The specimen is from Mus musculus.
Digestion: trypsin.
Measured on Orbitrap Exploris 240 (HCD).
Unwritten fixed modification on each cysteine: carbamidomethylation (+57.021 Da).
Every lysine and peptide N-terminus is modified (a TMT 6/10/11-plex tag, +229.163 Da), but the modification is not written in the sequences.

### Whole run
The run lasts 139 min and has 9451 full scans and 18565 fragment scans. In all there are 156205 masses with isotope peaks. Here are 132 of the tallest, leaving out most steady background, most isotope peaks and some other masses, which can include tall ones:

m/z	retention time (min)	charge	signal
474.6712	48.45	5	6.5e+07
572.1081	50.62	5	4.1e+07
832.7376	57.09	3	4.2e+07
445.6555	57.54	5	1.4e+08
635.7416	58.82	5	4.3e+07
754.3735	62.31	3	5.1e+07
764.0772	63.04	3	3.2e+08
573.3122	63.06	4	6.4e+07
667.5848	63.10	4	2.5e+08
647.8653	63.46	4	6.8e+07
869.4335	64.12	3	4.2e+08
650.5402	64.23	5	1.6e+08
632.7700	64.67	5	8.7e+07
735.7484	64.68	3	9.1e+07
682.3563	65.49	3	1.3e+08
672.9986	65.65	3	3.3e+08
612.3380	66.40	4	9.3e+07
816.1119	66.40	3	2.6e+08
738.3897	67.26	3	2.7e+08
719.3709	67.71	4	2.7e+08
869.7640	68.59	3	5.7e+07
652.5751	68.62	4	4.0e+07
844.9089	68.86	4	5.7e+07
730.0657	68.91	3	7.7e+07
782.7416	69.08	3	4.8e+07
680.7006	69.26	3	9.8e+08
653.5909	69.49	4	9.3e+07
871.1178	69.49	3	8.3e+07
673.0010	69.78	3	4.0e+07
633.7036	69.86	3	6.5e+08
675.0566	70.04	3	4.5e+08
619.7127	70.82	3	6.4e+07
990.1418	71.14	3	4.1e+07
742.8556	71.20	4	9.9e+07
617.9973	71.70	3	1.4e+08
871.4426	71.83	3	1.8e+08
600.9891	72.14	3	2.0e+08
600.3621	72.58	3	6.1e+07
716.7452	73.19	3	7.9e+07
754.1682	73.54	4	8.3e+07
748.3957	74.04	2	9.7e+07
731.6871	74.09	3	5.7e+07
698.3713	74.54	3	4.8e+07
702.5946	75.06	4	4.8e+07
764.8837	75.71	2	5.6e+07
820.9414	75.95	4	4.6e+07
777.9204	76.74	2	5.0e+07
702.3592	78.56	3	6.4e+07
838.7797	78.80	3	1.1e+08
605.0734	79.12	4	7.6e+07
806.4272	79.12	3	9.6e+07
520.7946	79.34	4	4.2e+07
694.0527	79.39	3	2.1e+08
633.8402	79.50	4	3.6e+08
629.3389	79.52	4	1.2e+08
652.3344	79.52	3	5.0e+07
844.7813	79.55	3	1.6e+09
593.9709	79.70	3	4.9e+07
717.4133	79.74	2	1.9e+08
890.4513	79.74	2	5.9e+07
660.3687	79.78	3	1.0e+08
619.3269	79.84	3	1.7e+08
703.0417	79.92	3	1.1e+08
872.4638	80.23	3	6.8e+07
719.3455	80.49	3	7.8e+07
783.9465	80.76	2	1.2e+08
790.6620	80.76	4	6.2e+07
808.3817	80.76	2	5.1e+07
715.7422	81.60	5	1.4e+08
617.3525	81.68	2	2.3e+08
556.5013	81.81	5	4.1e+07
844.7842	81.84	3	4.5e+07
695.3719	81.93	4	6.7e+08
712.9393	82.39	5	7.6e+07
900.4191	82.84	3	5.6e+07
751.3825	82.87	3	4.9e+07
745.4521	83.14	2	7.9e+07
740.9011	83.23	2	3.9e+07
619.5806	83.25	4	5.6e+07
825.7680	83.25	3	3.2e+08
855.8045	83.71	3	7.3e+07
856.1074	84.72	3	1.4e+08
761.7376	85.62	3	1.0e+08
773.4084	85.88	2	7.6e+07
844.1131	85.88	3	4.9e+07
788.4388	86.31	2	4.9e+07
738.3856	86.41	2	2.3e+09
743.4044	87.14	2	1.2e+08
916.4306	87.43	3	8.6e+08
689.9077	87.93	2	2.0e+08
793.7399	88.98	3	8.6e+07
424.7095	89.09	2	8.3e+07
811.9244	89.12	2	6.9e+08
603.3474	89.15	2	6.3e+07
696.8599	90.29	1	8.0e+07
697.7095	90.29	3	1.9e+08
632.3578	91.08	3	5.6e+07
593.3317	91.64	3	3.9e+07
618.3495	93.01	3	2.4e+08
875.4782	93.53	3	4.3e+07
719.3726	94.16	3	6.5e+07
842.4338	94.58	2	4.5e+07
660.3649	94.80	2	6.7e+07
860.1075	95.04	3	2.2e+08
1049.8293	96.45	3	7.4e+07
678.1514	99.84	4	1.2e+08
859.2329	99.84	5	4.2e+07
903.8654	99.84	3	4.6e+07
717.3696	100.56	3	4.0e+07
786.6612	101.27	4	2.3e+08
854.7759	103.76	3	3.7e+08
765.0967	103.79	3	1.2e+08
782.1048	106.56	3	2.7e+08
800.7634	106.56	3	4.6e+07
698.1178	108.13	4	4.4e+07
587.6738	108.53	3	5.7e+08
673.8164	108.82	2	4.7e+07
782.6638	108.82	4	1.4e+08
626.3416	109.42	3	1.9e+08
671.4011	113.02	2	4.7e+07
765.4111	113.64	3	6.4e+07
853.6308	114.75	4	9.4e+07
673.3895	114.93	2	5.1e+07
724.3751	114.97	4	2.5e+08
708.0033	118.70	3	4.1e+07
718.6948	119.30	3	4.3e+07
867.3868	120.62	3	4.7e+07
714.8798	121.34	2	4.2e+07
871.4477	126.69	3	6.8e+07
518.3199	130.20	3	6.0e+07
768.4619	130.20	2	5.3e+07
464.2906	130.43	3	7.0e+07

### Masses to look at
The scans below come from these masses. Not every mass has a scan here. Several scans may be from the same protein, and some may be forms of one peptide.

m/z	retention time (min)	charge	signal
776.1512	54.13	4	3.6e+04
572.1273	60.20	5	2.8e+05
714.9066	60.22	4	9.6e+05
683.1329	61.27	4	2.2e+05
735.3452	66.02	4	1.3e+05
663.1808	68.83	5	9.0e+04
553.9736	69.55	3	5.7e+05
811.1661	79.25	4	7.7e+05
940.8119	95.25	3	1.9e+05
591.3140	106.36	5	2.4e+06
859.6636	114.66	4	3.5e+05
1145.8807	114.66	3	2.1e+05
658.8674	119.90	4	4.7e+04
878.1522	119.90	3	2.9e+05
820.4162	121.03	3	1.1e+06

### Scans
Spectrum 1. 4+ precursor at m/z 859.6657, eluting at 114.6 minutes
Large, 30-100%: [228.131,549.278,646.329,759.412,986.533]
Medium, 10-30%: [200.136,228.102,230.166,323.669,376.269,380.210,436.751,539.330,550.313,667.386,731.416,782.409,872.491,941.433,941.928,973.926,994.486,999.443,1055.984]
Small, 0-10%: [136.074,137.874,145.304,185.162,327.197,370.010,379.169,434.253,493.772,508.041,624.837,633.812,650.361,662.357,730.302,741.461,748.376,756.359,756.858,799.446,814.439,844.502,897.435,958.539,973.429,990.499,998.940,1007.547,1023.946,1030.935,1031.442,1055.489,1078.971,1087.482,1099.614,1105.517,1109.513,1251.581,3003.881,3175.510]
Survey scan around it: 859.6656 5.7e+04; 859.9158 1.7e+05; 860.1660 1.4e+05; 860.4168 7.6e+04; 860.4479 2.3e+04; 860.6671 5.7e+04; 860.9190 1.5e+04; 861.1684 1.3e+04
Assignments: 376.269 y1+ | 539.330 y2+ | 667.386 y3+ | 782.409 y4+ | 897.435 y5+ | 994.486 y6+ | 1109.513 y7+ | 434.253 b2+ | 549.278 b3+ | 646.329 b4+ | 759.412 b5+ | 872.491 b6+ | 986.533 b7+ | 1099.614 b8+ | 650.361 y3-NH3+ | 731.416 a5+ | 844.502 a6+ | 958.539 a7+ | 200.136 internal LN-CO | 228.131 internal LN | 327.197 internal NLV | 136.074 immonium Y | 230.166 cleaved tag
Shortlist:
1. GFDPLLNLVLDGTM(+15.99)EYM(+15.99)RDPDDQYK 0.99

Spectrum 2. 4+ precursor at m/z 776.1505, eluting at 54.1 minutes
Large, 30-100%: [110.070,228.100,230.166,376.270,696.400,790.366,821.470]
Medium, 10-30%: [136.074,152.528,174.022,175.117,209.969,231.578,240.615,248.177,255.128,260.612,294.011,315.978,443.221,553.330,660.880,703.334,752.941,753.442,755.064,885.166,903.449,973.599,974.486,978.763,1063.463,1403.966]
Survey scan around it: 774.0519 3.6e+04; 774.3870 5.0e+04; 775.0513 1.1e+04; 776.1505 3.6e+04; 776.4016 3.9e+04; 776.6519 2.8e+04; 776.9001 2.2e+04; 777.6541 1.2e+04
Assignments: 376.270 y1+ | 660.880 y7++ | 696.400 y8++ | 752.941 y9++ | 821.470 y10++ | 703.334 b4+ | 790.366 b5+ | 903.449 b6+ | 974.486 b7+ | 110.070 immonium H | 230.166 cleaved tag | 753.442 y9++ isotope
Shortlist:
1. QTEDSLANEQDHLASKEEELK 0.90

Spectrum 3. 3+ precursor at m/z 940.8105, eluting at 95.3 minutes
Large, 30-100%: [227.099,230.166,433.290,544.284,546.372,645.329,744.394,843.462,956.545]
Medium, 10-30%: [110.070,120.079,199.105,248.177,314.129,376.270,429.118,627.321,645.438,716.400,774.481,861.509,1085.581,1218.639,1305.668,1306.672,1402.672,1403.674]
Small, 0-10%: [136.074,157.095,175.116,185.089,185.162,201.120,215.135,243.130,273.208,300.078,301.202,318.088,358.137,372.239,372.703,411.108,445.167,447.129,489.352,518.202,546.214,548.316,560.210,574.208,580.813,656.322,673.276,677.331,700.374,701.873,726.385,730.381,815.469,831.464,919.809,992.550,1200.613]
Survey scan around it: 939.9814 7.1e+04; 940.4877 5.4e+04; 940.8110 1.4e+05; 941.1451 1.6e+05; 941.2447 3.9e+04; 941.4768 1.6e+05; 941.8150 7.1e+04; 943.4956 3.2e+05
Assignments: 376.270 y1+ | 433.290 y2+ | 546.372 y3+ | 645.438 y4+ | 774.481 y5+ | 861.509 y6+ | 992.550 y7+ | 1218.639 y9+ | 1305.668 y10+ | 301.202 b1+ | 372.239 b2+ | 544.284 b4+ | 645.329 b5+ | 744.394 b6+ | 843.462 b7+ | 956.545 b8+ | 1085.581 b9+ | 1200.613 b10+ | 1402.672 b12+ | 627.321 b5-H2O+ | 726.385 b6-H2O+ | 273.208 a1+ | 716.400 a6+ | 815.469 a7+ | 157.095 internal SP-CO | 185.089 internal SP | 199.105 internal PE-CO | 201.120 internal TV | 215.135 internal IE-CO | 227.099 internal PE | 243.130 internal IE | 300.078 internal N(+0.98)SD-H2O | 314.129 internal SPE | 318.088 internal N(+0.98)SD | 358.137 internal PEM | 445.167 internal SPEM | 447.129 internal EN(+0.98)SD | 574.208 internal PEMSE | 673.276 internal PEMSEV | 230.166 cleaved tag | 1306.672 y10+ isotope | 1403.674 b12+ isotope
Shortlist:
1. AAGDTVVIEN(+0.98)SDISPEMSEVIGK 0.99

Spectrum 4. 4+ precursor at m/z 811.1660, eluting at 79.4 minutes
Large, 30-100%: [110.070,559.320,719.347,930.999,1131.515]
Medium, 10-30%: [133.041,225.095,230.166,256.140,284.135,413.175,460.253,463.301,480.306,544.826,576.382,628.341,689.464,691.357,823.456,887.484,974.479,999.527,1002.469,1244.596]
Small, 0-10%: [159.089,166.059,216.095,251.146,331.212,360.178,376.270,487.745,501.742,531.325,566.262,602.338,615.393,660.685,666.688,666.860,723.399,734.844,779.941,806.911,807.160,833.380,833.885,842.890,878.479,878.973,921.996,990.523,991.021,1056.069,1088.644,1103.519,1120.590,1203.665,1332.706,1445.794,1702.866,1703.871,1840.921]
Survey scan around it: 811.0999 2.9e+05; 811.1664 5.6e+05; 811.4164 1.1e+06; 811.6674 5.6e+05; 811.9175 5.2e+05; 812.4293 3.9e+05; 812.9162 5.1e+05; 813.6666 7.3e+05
Assignments: 376.270 y1+ | 463.301 y2+ | 576.382 y3+ | 689.464 y4+ | 480.306 y6++ | 1088.644 y7+ | 544.826 y7++ | 1203.665 y8+ | 602.338 y8++ | 1332.706 y9+ | 666.860 y9++ | 1445.794 y10+ | 723.399 y10++ | 779.941 y11++ | 823.456 y12++ | 887.484 y13++ | 930.999 y14++ | 999.527 y15++ | 666.688 y15+++ | 1056.069 y16++ | 1120.590 y17++ | 331.212 b1+ | 460.253 b2+ | 559.320 b3+ | 719.347 b4+ | 1002.469 b6+ | 1131.515 b7+ | 1244.596 b8+ | 734.844 b10++ | 878.479 y13-H2O++ | 878.973 y13-NH3++ | 921.996 y14-H2O++ | 990.523 y15-H2O++ | 991.021 y15-NH3++ | 833.380 b12-H2O++ | 531.325 a3+ | 691.357 a4+ | 974.479 a6+ | 1103.519 a7+ | 806.911 parent-NH3++++ | 216.095 internal SQ | 225.095 internal HS | 251.146 internal IH | 256.140 internal PW-CO | 284.135 internal PW | 413.175 internal PWE | 566.262 internal WEIH | 110.070 immonium H | 133.041 immonium C(cam) | 159.089 immonium W | 230.166 cleaved tag | 807.160 parent-NH3++++ isotope | 833.885 b12-H2O++ isotope
Shortlist:
1. TEVCPWEIHSQSLLEDENRLISK 0.99

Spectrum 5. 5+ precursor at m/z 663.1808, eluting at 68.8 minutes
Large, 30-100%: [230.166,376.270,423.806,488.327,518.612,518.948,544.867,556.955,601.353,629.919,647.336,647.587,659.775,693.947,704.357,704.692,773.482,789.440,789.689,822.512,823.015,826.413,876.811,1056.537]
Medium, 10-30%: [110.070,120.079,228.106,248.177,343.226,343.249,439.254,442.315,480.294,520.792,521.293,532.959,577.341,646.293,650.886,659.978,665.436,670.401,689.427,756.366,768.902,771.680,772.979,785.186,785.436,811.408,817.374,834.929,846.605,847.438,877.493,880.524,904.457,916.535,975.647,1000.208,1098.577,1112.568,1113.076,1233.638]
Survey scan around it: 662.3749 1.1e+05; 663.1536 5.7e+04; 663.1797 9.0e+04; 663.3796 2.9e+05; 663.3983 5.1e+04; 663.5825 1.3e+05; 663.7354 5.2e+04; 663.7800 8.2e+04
Assignments: 376.270 y1+ | 846.605 y3+ | 423.806 y3++ | 975.647 y4+ | 488.327 y4++ | 544.867 y5++ | 629.919 y7++ | 665.436 y8++ | 693.947 y9++ | 772.979 y11++ | 822.512 y12++ | 343.249 b1+ | 442.315 b2+ | 343.226 b4++ | 520.792 b7++ | 518.612 b11+++ | 834.929 b12++ | 556.955 b12+++ | 704.357 b18+++ | 1112.568 b19++ | 1233.638 b21++ | 768.902 b11-NH3++ | 826.413 b12-NH3++ | 904.457 b14-NH3++ | 659.775 parent-NH3^5 | 230.166 cleaved tag | 518.948 b11+++ isotope | 521.293 b7++ isotope | 659.978 parent-NH3^5 isotope | 704.692 b18+++ isotope | 773.482 y11++ isotope | 823.015 y12++ isotope | 1113.076 b19++ isotope
Shortlist:
1. IVSRPEELREDDVGTGAGLLEIKK 0.99

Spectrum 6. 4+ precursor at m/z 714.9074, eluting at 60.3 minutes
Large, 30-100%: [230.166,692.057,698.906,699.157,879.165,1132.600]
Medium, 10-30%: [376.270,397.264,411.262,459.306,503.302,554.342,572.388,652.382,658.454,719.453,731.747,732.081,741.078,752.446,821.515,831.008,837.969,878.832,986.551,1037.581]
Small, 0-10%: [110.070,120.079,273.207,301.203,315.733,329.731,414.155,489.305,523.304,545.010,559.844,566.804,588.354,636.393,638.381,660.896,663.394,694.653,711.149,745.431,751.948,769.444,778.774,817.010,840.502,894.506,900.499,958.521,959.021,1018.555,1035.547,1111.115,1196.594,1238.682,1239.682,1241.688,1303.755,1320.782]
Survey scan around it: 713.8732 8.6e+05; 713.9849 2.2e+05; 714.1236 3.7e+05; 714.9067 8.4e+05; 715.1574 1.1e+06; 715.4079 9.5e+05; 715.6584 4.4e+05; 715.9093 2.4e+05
Assignments: 376.270 y1+ | 523.304 y2+ | 1196.594 y9+ | 1018.555 y15++ | 301.203 b1+ | 658.454 b2+ | 329.731 b2++ | 821.515 b3+ | 411.262 b3++ | 503.302 b5++ | 559.844 b6++ | 588.354 b7++ | 1303.755 b8+ | 652.382 b8++ | 831.008 b9++ | 554.342 b9+++ | 1037.581 b14++ | 692.057 b14+++ | 1111.115 b15++ | 741.078 b15+++ | 778.774 b16+++ | 459.306 y2-CH4SO+ | 572.388 y3-CH4SO+ | 719.453 y4-CH4SO+ | 1035.547 y8-CH4SO+ | 1132.600 y9-CH4SO+ | 986.551 y15-CH4SO++ | 273.207 a1+ | 698.906 parent-CH4SO++++ | 414.155 internal PGGSD | 840.502 internal PSLGQK | 120.079 immonium F | 230.166 cleaved tag | 699.157 parent-CH4SO++++ isotope
Shortlist:
1. AKYPSLGQKPGGSDFLM(+15.99)K 0.99

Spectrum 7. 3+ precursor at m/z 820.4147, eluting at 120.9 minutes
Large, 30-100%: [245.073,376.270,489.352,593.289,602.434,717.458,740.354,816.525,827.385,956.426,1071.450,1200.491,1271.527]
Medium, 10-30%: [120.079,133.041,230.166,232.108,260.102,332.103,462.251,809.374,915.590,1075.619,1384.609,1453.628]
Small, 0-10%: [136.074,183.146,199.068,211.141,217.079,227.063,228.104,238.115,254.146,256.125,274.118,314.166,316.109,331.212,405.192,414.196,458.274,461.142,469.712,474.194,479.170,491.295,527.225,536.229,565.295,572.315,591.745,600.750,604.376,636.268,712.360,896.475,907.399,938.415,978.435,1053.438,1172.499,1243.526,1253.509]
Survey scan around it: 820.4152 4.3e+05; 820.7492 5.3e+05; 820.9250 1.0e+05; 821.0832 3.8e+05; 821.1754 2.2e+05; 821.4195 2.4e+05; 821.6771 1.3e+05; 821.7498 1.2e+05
Assignments: 376.270 y1+ | 489.352 y2+ | 602.434 y3+ | 717.458 y4+ | 816.525 y5+ | 915.590 y6+ | 1075.619 y7+ | 331.212 b1+ | 462.251 b2+ | 593.289 b3+ | 740.354 b4+ | 827.385 b5+ | 956.426 b6+ | 1071.450 b7+ | 1200.491 b8+ | 1271.527 b9+ | 1384.609 b10+ | 809.374 b5-H2O+ | 938.415 b6-H2O+ | 1053.438 b7-H2O+ | 1253.509 b9-H2O+ | 565.295 a3+ | 712.360 a4+ | 1172.499 a8+ | 1243.526 a9+ | 199.068 internal SE-H2O | 217.079 internal SE | 227.063 internal ED-H2O | 232.108 internal CV-CO | 245.073 internal ED | 260.102 internal CV | 274.118 internal LC | 314.166 internal EAL | 316.109 internal DEA | 332.103 internal SED | 461.142 internal SEDE | 474.194 internal EALC | 479.170 internal FSED | 120.079 immonium F | 133.041 immonium C(cam) | 230.166 cleaved tag
Shortlist:
1. TMMFSEDEALCVVDLLK 0.99

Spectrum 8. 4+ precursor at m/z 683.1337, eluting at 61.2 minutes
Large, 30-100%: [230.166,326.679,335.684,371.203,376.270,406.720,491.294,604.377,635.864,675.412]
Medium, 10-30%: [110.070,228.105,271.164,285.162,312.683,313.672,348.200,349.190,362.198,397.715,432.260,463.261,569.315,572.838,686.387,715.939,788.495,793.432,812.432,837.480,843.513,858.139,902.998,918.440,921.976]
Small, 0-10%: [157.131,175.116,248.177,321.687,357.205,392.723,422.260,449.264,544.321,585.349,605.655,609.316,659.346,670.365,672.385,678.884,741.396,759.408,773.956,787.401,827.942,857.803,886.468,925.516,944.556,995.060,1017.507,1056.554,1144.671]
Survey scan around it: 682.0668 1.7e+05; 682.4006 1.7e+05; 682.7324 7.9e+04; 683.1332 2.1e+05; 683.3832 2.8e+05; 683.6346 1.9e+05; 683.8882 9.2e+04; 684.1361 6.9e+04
Assignments: 376.270 y1+ | 491.294 y2+ | 604.377 y3+ | 675.412 y4+ | 788.495 y5+ | 715.939 y9++ | 837.480 y11++ | 902.998 y12++ | 995.060 y14++ | 432.260 b2+ | 569.315 b3+ | 285.162 b3++ | 670.365 b4+ | 335.684 b4++ | 741.396 b5+ | 371.203 b5++ | 812.432 b6+ | 406.720 b6++ | 925.516 b7+ | 463.261 b7++ | 1056.554 b8+ | 921.976 b13++ | 326.679 b4-H2O++ | 362.198 b5-H2O++ | 397.715 b6-H2O++ | 357.205 internal TAAL | 544.321 internal KGE | 659.346 internal DKGE | 110.070 immonium H | 230.166 cleaved tag
Shortlist:
1. TTHTAALMQDKGEVIALDK 0.99

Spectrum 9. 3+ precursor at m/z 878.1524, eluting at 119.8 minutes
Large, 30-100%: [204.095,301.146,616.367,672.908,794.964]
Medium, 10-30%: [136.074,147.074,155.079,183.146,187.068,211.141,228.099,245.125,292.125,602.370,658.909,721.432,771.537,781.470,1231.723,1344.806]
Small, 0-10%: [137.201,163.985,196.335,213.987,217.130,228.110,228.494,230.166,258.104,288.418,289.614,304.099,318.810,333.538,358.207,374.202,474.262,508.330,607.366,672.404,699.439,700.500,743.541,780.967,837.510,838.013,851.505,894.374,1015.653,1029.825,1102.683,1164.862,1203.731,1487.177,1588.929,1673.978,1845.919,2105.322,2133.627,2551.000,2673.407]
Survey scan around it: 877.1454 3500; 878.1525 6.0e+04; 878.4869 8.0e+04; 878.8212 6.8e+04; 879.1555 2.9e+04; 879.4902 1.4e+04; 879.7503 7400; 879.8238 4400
Assignments: 147.074 y1+ | 204.095 y2+ | 301.146 y3+ | 700.500 b2+ | 771.537 b3+ | 1015.653 b5+ | 508.330 b5++ | 1102.683 b6+ | 1231.723 b7+ | 616.367 b7++ | 1344.806 b8+ | 672.908 b8++ | 721.432 b9++ | 1588.929 b10+ | 794.964 b10++ | 851.505 b11++ | 187.068 y2-NH3+ | 607.366 b7-H2O++ | 743.541 a3+ | 1203.731 a7+ | 155.079 internal PG | 183.146 internal LP-CO | 211.141 internal LP | 217.130 internal PF-CO | 245.125 internal PF | 258.104 internal QE | 292.125 internal YQ | 358.207 internal LPF | 374.202 internal PLY | 136.074 immonium Y | 230.166 cleaved tag
Shortlist:
1. LKAPFSELPFLPLYQEPGQ 0.99

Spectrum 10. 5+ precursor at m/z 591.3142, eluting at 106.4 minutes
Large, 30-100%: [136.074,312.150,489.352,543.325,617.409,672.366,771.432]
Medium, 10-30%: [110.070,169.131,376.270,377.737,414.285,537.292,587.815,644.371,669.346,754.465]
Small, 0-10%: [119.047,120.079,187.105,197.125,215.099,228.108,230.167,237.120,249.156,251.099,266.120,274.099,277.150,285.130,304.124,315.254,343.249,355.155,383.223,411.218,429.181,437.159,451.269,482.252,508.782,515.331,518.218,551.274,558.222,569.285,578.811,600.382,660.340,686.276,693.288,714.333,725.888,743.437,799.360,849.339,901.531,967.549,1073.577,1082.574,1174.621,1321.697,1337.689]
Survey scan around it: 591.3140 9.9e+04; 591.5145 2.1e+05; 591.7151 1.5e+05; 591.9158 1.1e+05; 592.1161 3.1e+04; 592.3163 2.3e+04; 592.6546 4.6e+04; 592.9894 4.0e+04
Assignments: 376.270 y1+ | 489.352 y2+ | 617.409 y3+ | 754.465 y4+ | 377.737 y4++ | 901.531 y5+ | 451.269 y5++ | 508.782 y6++ | 1073.577 y7+ | 537.292 y7++ | 1174.621 y8+ | 587.815 y8++ | 1337.689 y9+ | 669.346 y9++ | 725.888 y10++ | 343.249 b1+ | 414.285 b2+ | 543.325 b3+ | 672.366 b4+ | 771.432 b5+ | 967.549 b7+ | 1082.574 b8+ | 600.382 y3-NH3+ | 578.811 y8-H2O++ | 660.340 y9-H2O++ | 1321.697 b11-H2O+ | 315.254 a1+ | 515.331 a3+ | 644.371 a4+ | 743.437 a5+ | 169.131 internal VP-CO | 187.105 internal VD-CO | 197.125 internal VP | 215.099 internal VD | 249.156 internal YL-CO | 251.099 internal SY | 266.120 internal HQ | 274.099 internal TGD | 277.150 internal YL | 285.130 internal FH | 312.150 internal PVD | 411.218 internal VPVD | 437.159 internal YTGD | 482.252 internal PVDVA | 569.285 internal PVDVAS | 110.070 immonium H | 120.079 immonium F | 136.074 immonium Y | 230.167 cleaved tag
Shortlist:
1. LAEEVPVDVASYLYTGDFHQLK 0.99

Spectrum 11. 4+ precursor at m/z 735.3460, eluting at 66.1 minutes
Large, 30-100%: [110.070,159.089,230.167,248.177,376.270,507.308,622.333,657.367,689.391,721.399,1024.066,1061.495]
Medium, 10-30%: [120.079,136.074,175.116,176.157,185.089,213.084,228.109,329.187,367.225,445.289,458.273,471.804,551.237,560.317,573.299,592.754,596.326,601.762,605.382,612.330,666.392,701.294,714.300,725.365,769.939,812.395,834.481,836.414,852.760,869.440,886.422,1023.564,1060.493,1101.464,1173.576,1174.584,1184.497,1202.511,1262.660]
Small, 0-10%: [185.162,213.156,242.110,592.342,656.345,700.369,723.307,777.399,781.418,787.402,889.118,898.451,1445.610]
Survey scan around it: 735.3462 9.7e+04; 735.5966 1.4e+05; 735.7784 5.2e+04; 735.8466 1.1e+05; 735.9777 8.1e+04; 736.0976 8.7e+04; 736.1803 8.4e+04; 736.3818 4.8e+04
Assignments: 376.270 y1+ | 507.308 y2+ | 622.333 y3+ | 721.399 y4+ | 834.481 y5+ | 367.225 b1+ | 596.326 b3+ | 725.365 b4+ | 812.395 b5+ | 1101.464 b7+ | 551.237 b7++ | 1202.511 b8+ | 601.762 b8++ | 1445.610 b10+ | 723.307 b10++ | 1184.497 b8-H2O+ | 592.754 b8-H2O++ | 714.300 b10-H2O++ | 185.162 internal LV-CO | 213.156 internal LV | 110.070 immonium H | 159.089 immonium W | 230.167 cleaved tag
Shortlist:
1. HTQESCETWGVN(+0.98)GETGTLVDMK 0.80
2. HTQESCETWGVNGETGTLVDMK picked at isotope +1 0.10
The 1 Da shift has two readings: isotope or deamidation.

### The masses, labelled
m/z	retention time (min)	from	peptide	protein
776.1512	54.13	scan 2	QTEDSLANEQDHLASKEEELK	Ktn1
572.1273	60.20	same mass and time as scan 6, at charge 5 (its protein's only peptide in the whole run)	AKYPSLGQKPGGSDFLM(+15.99)K	Ensa (rests on one peptide)
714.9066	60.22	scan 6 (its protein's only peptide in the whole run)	AKYPSLGQKPGGSDFLM(+15.99)K	Ensa (rests on one peptide)
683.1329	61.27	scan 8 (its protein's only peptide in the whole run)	TTHTAALMQDKGEVIALDK	Nsun6 (rests on one peptide)
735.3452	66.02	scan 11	HTQESCETWGVN(+0.98)GETGTLVDMK (uncertain)	Cct3
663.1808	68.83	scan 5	IVSRPEELREDDVGTGAGLLEIKK	Cct3
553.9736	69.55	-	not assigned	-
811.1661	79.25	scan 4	TEVCPWEIHSQSLLEDENRLISK	Gpr158
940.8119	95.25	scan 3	AAGDTVVIEN(+0.98)SDISPEMSEVIGK	a variant or close relative of Ktn1
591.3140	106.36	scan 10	LAEEVPVDVASYLYTGDFHQLK	Gpr158
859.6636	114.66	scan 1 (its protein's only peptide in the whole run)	GFDPLLNLVLDGTM(+15.99)EYM(+15.99)RDPDDQYK	Lsm7 (rests on one peptide)
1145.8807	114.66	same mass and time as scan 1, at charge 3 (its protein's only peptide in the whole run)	GFDPLLNLVLDGTM(+15.99)EYM(+15.99)RDPDDQYK	Lsm7 (rests on one peptide)
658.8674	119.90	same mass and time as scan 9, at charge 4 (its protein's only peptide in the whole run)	LKAPFSELPFLPLYQEPGQ	Nrip2 (rests on one peptide)
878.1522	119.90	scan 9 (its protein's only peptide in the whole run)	LKAPFSELPFLPLYQEPGQ	Nrip2 (rests on one peptide)
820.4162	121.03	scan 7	TMMFSEDEALCVVDLLK	Ktn1

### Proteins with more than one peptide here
- Scans 2, 3 and 7: 3 peptides of Kinectin (Ktn1, Q61595) or of its close relatives.
- Scans 4 and 10: 2 peptides of Metabotropic glycine receptor (Gpr158, Q8C419). These scans cover residues 74-95 and 1063-1085 of its 1200 residues.
- Scans 5 and 11: 2 peptides of T-complex protein 1 subunit gamma (Cct3, P80318). These scans cover residues 331-354 and 470-491 of its 545 residues.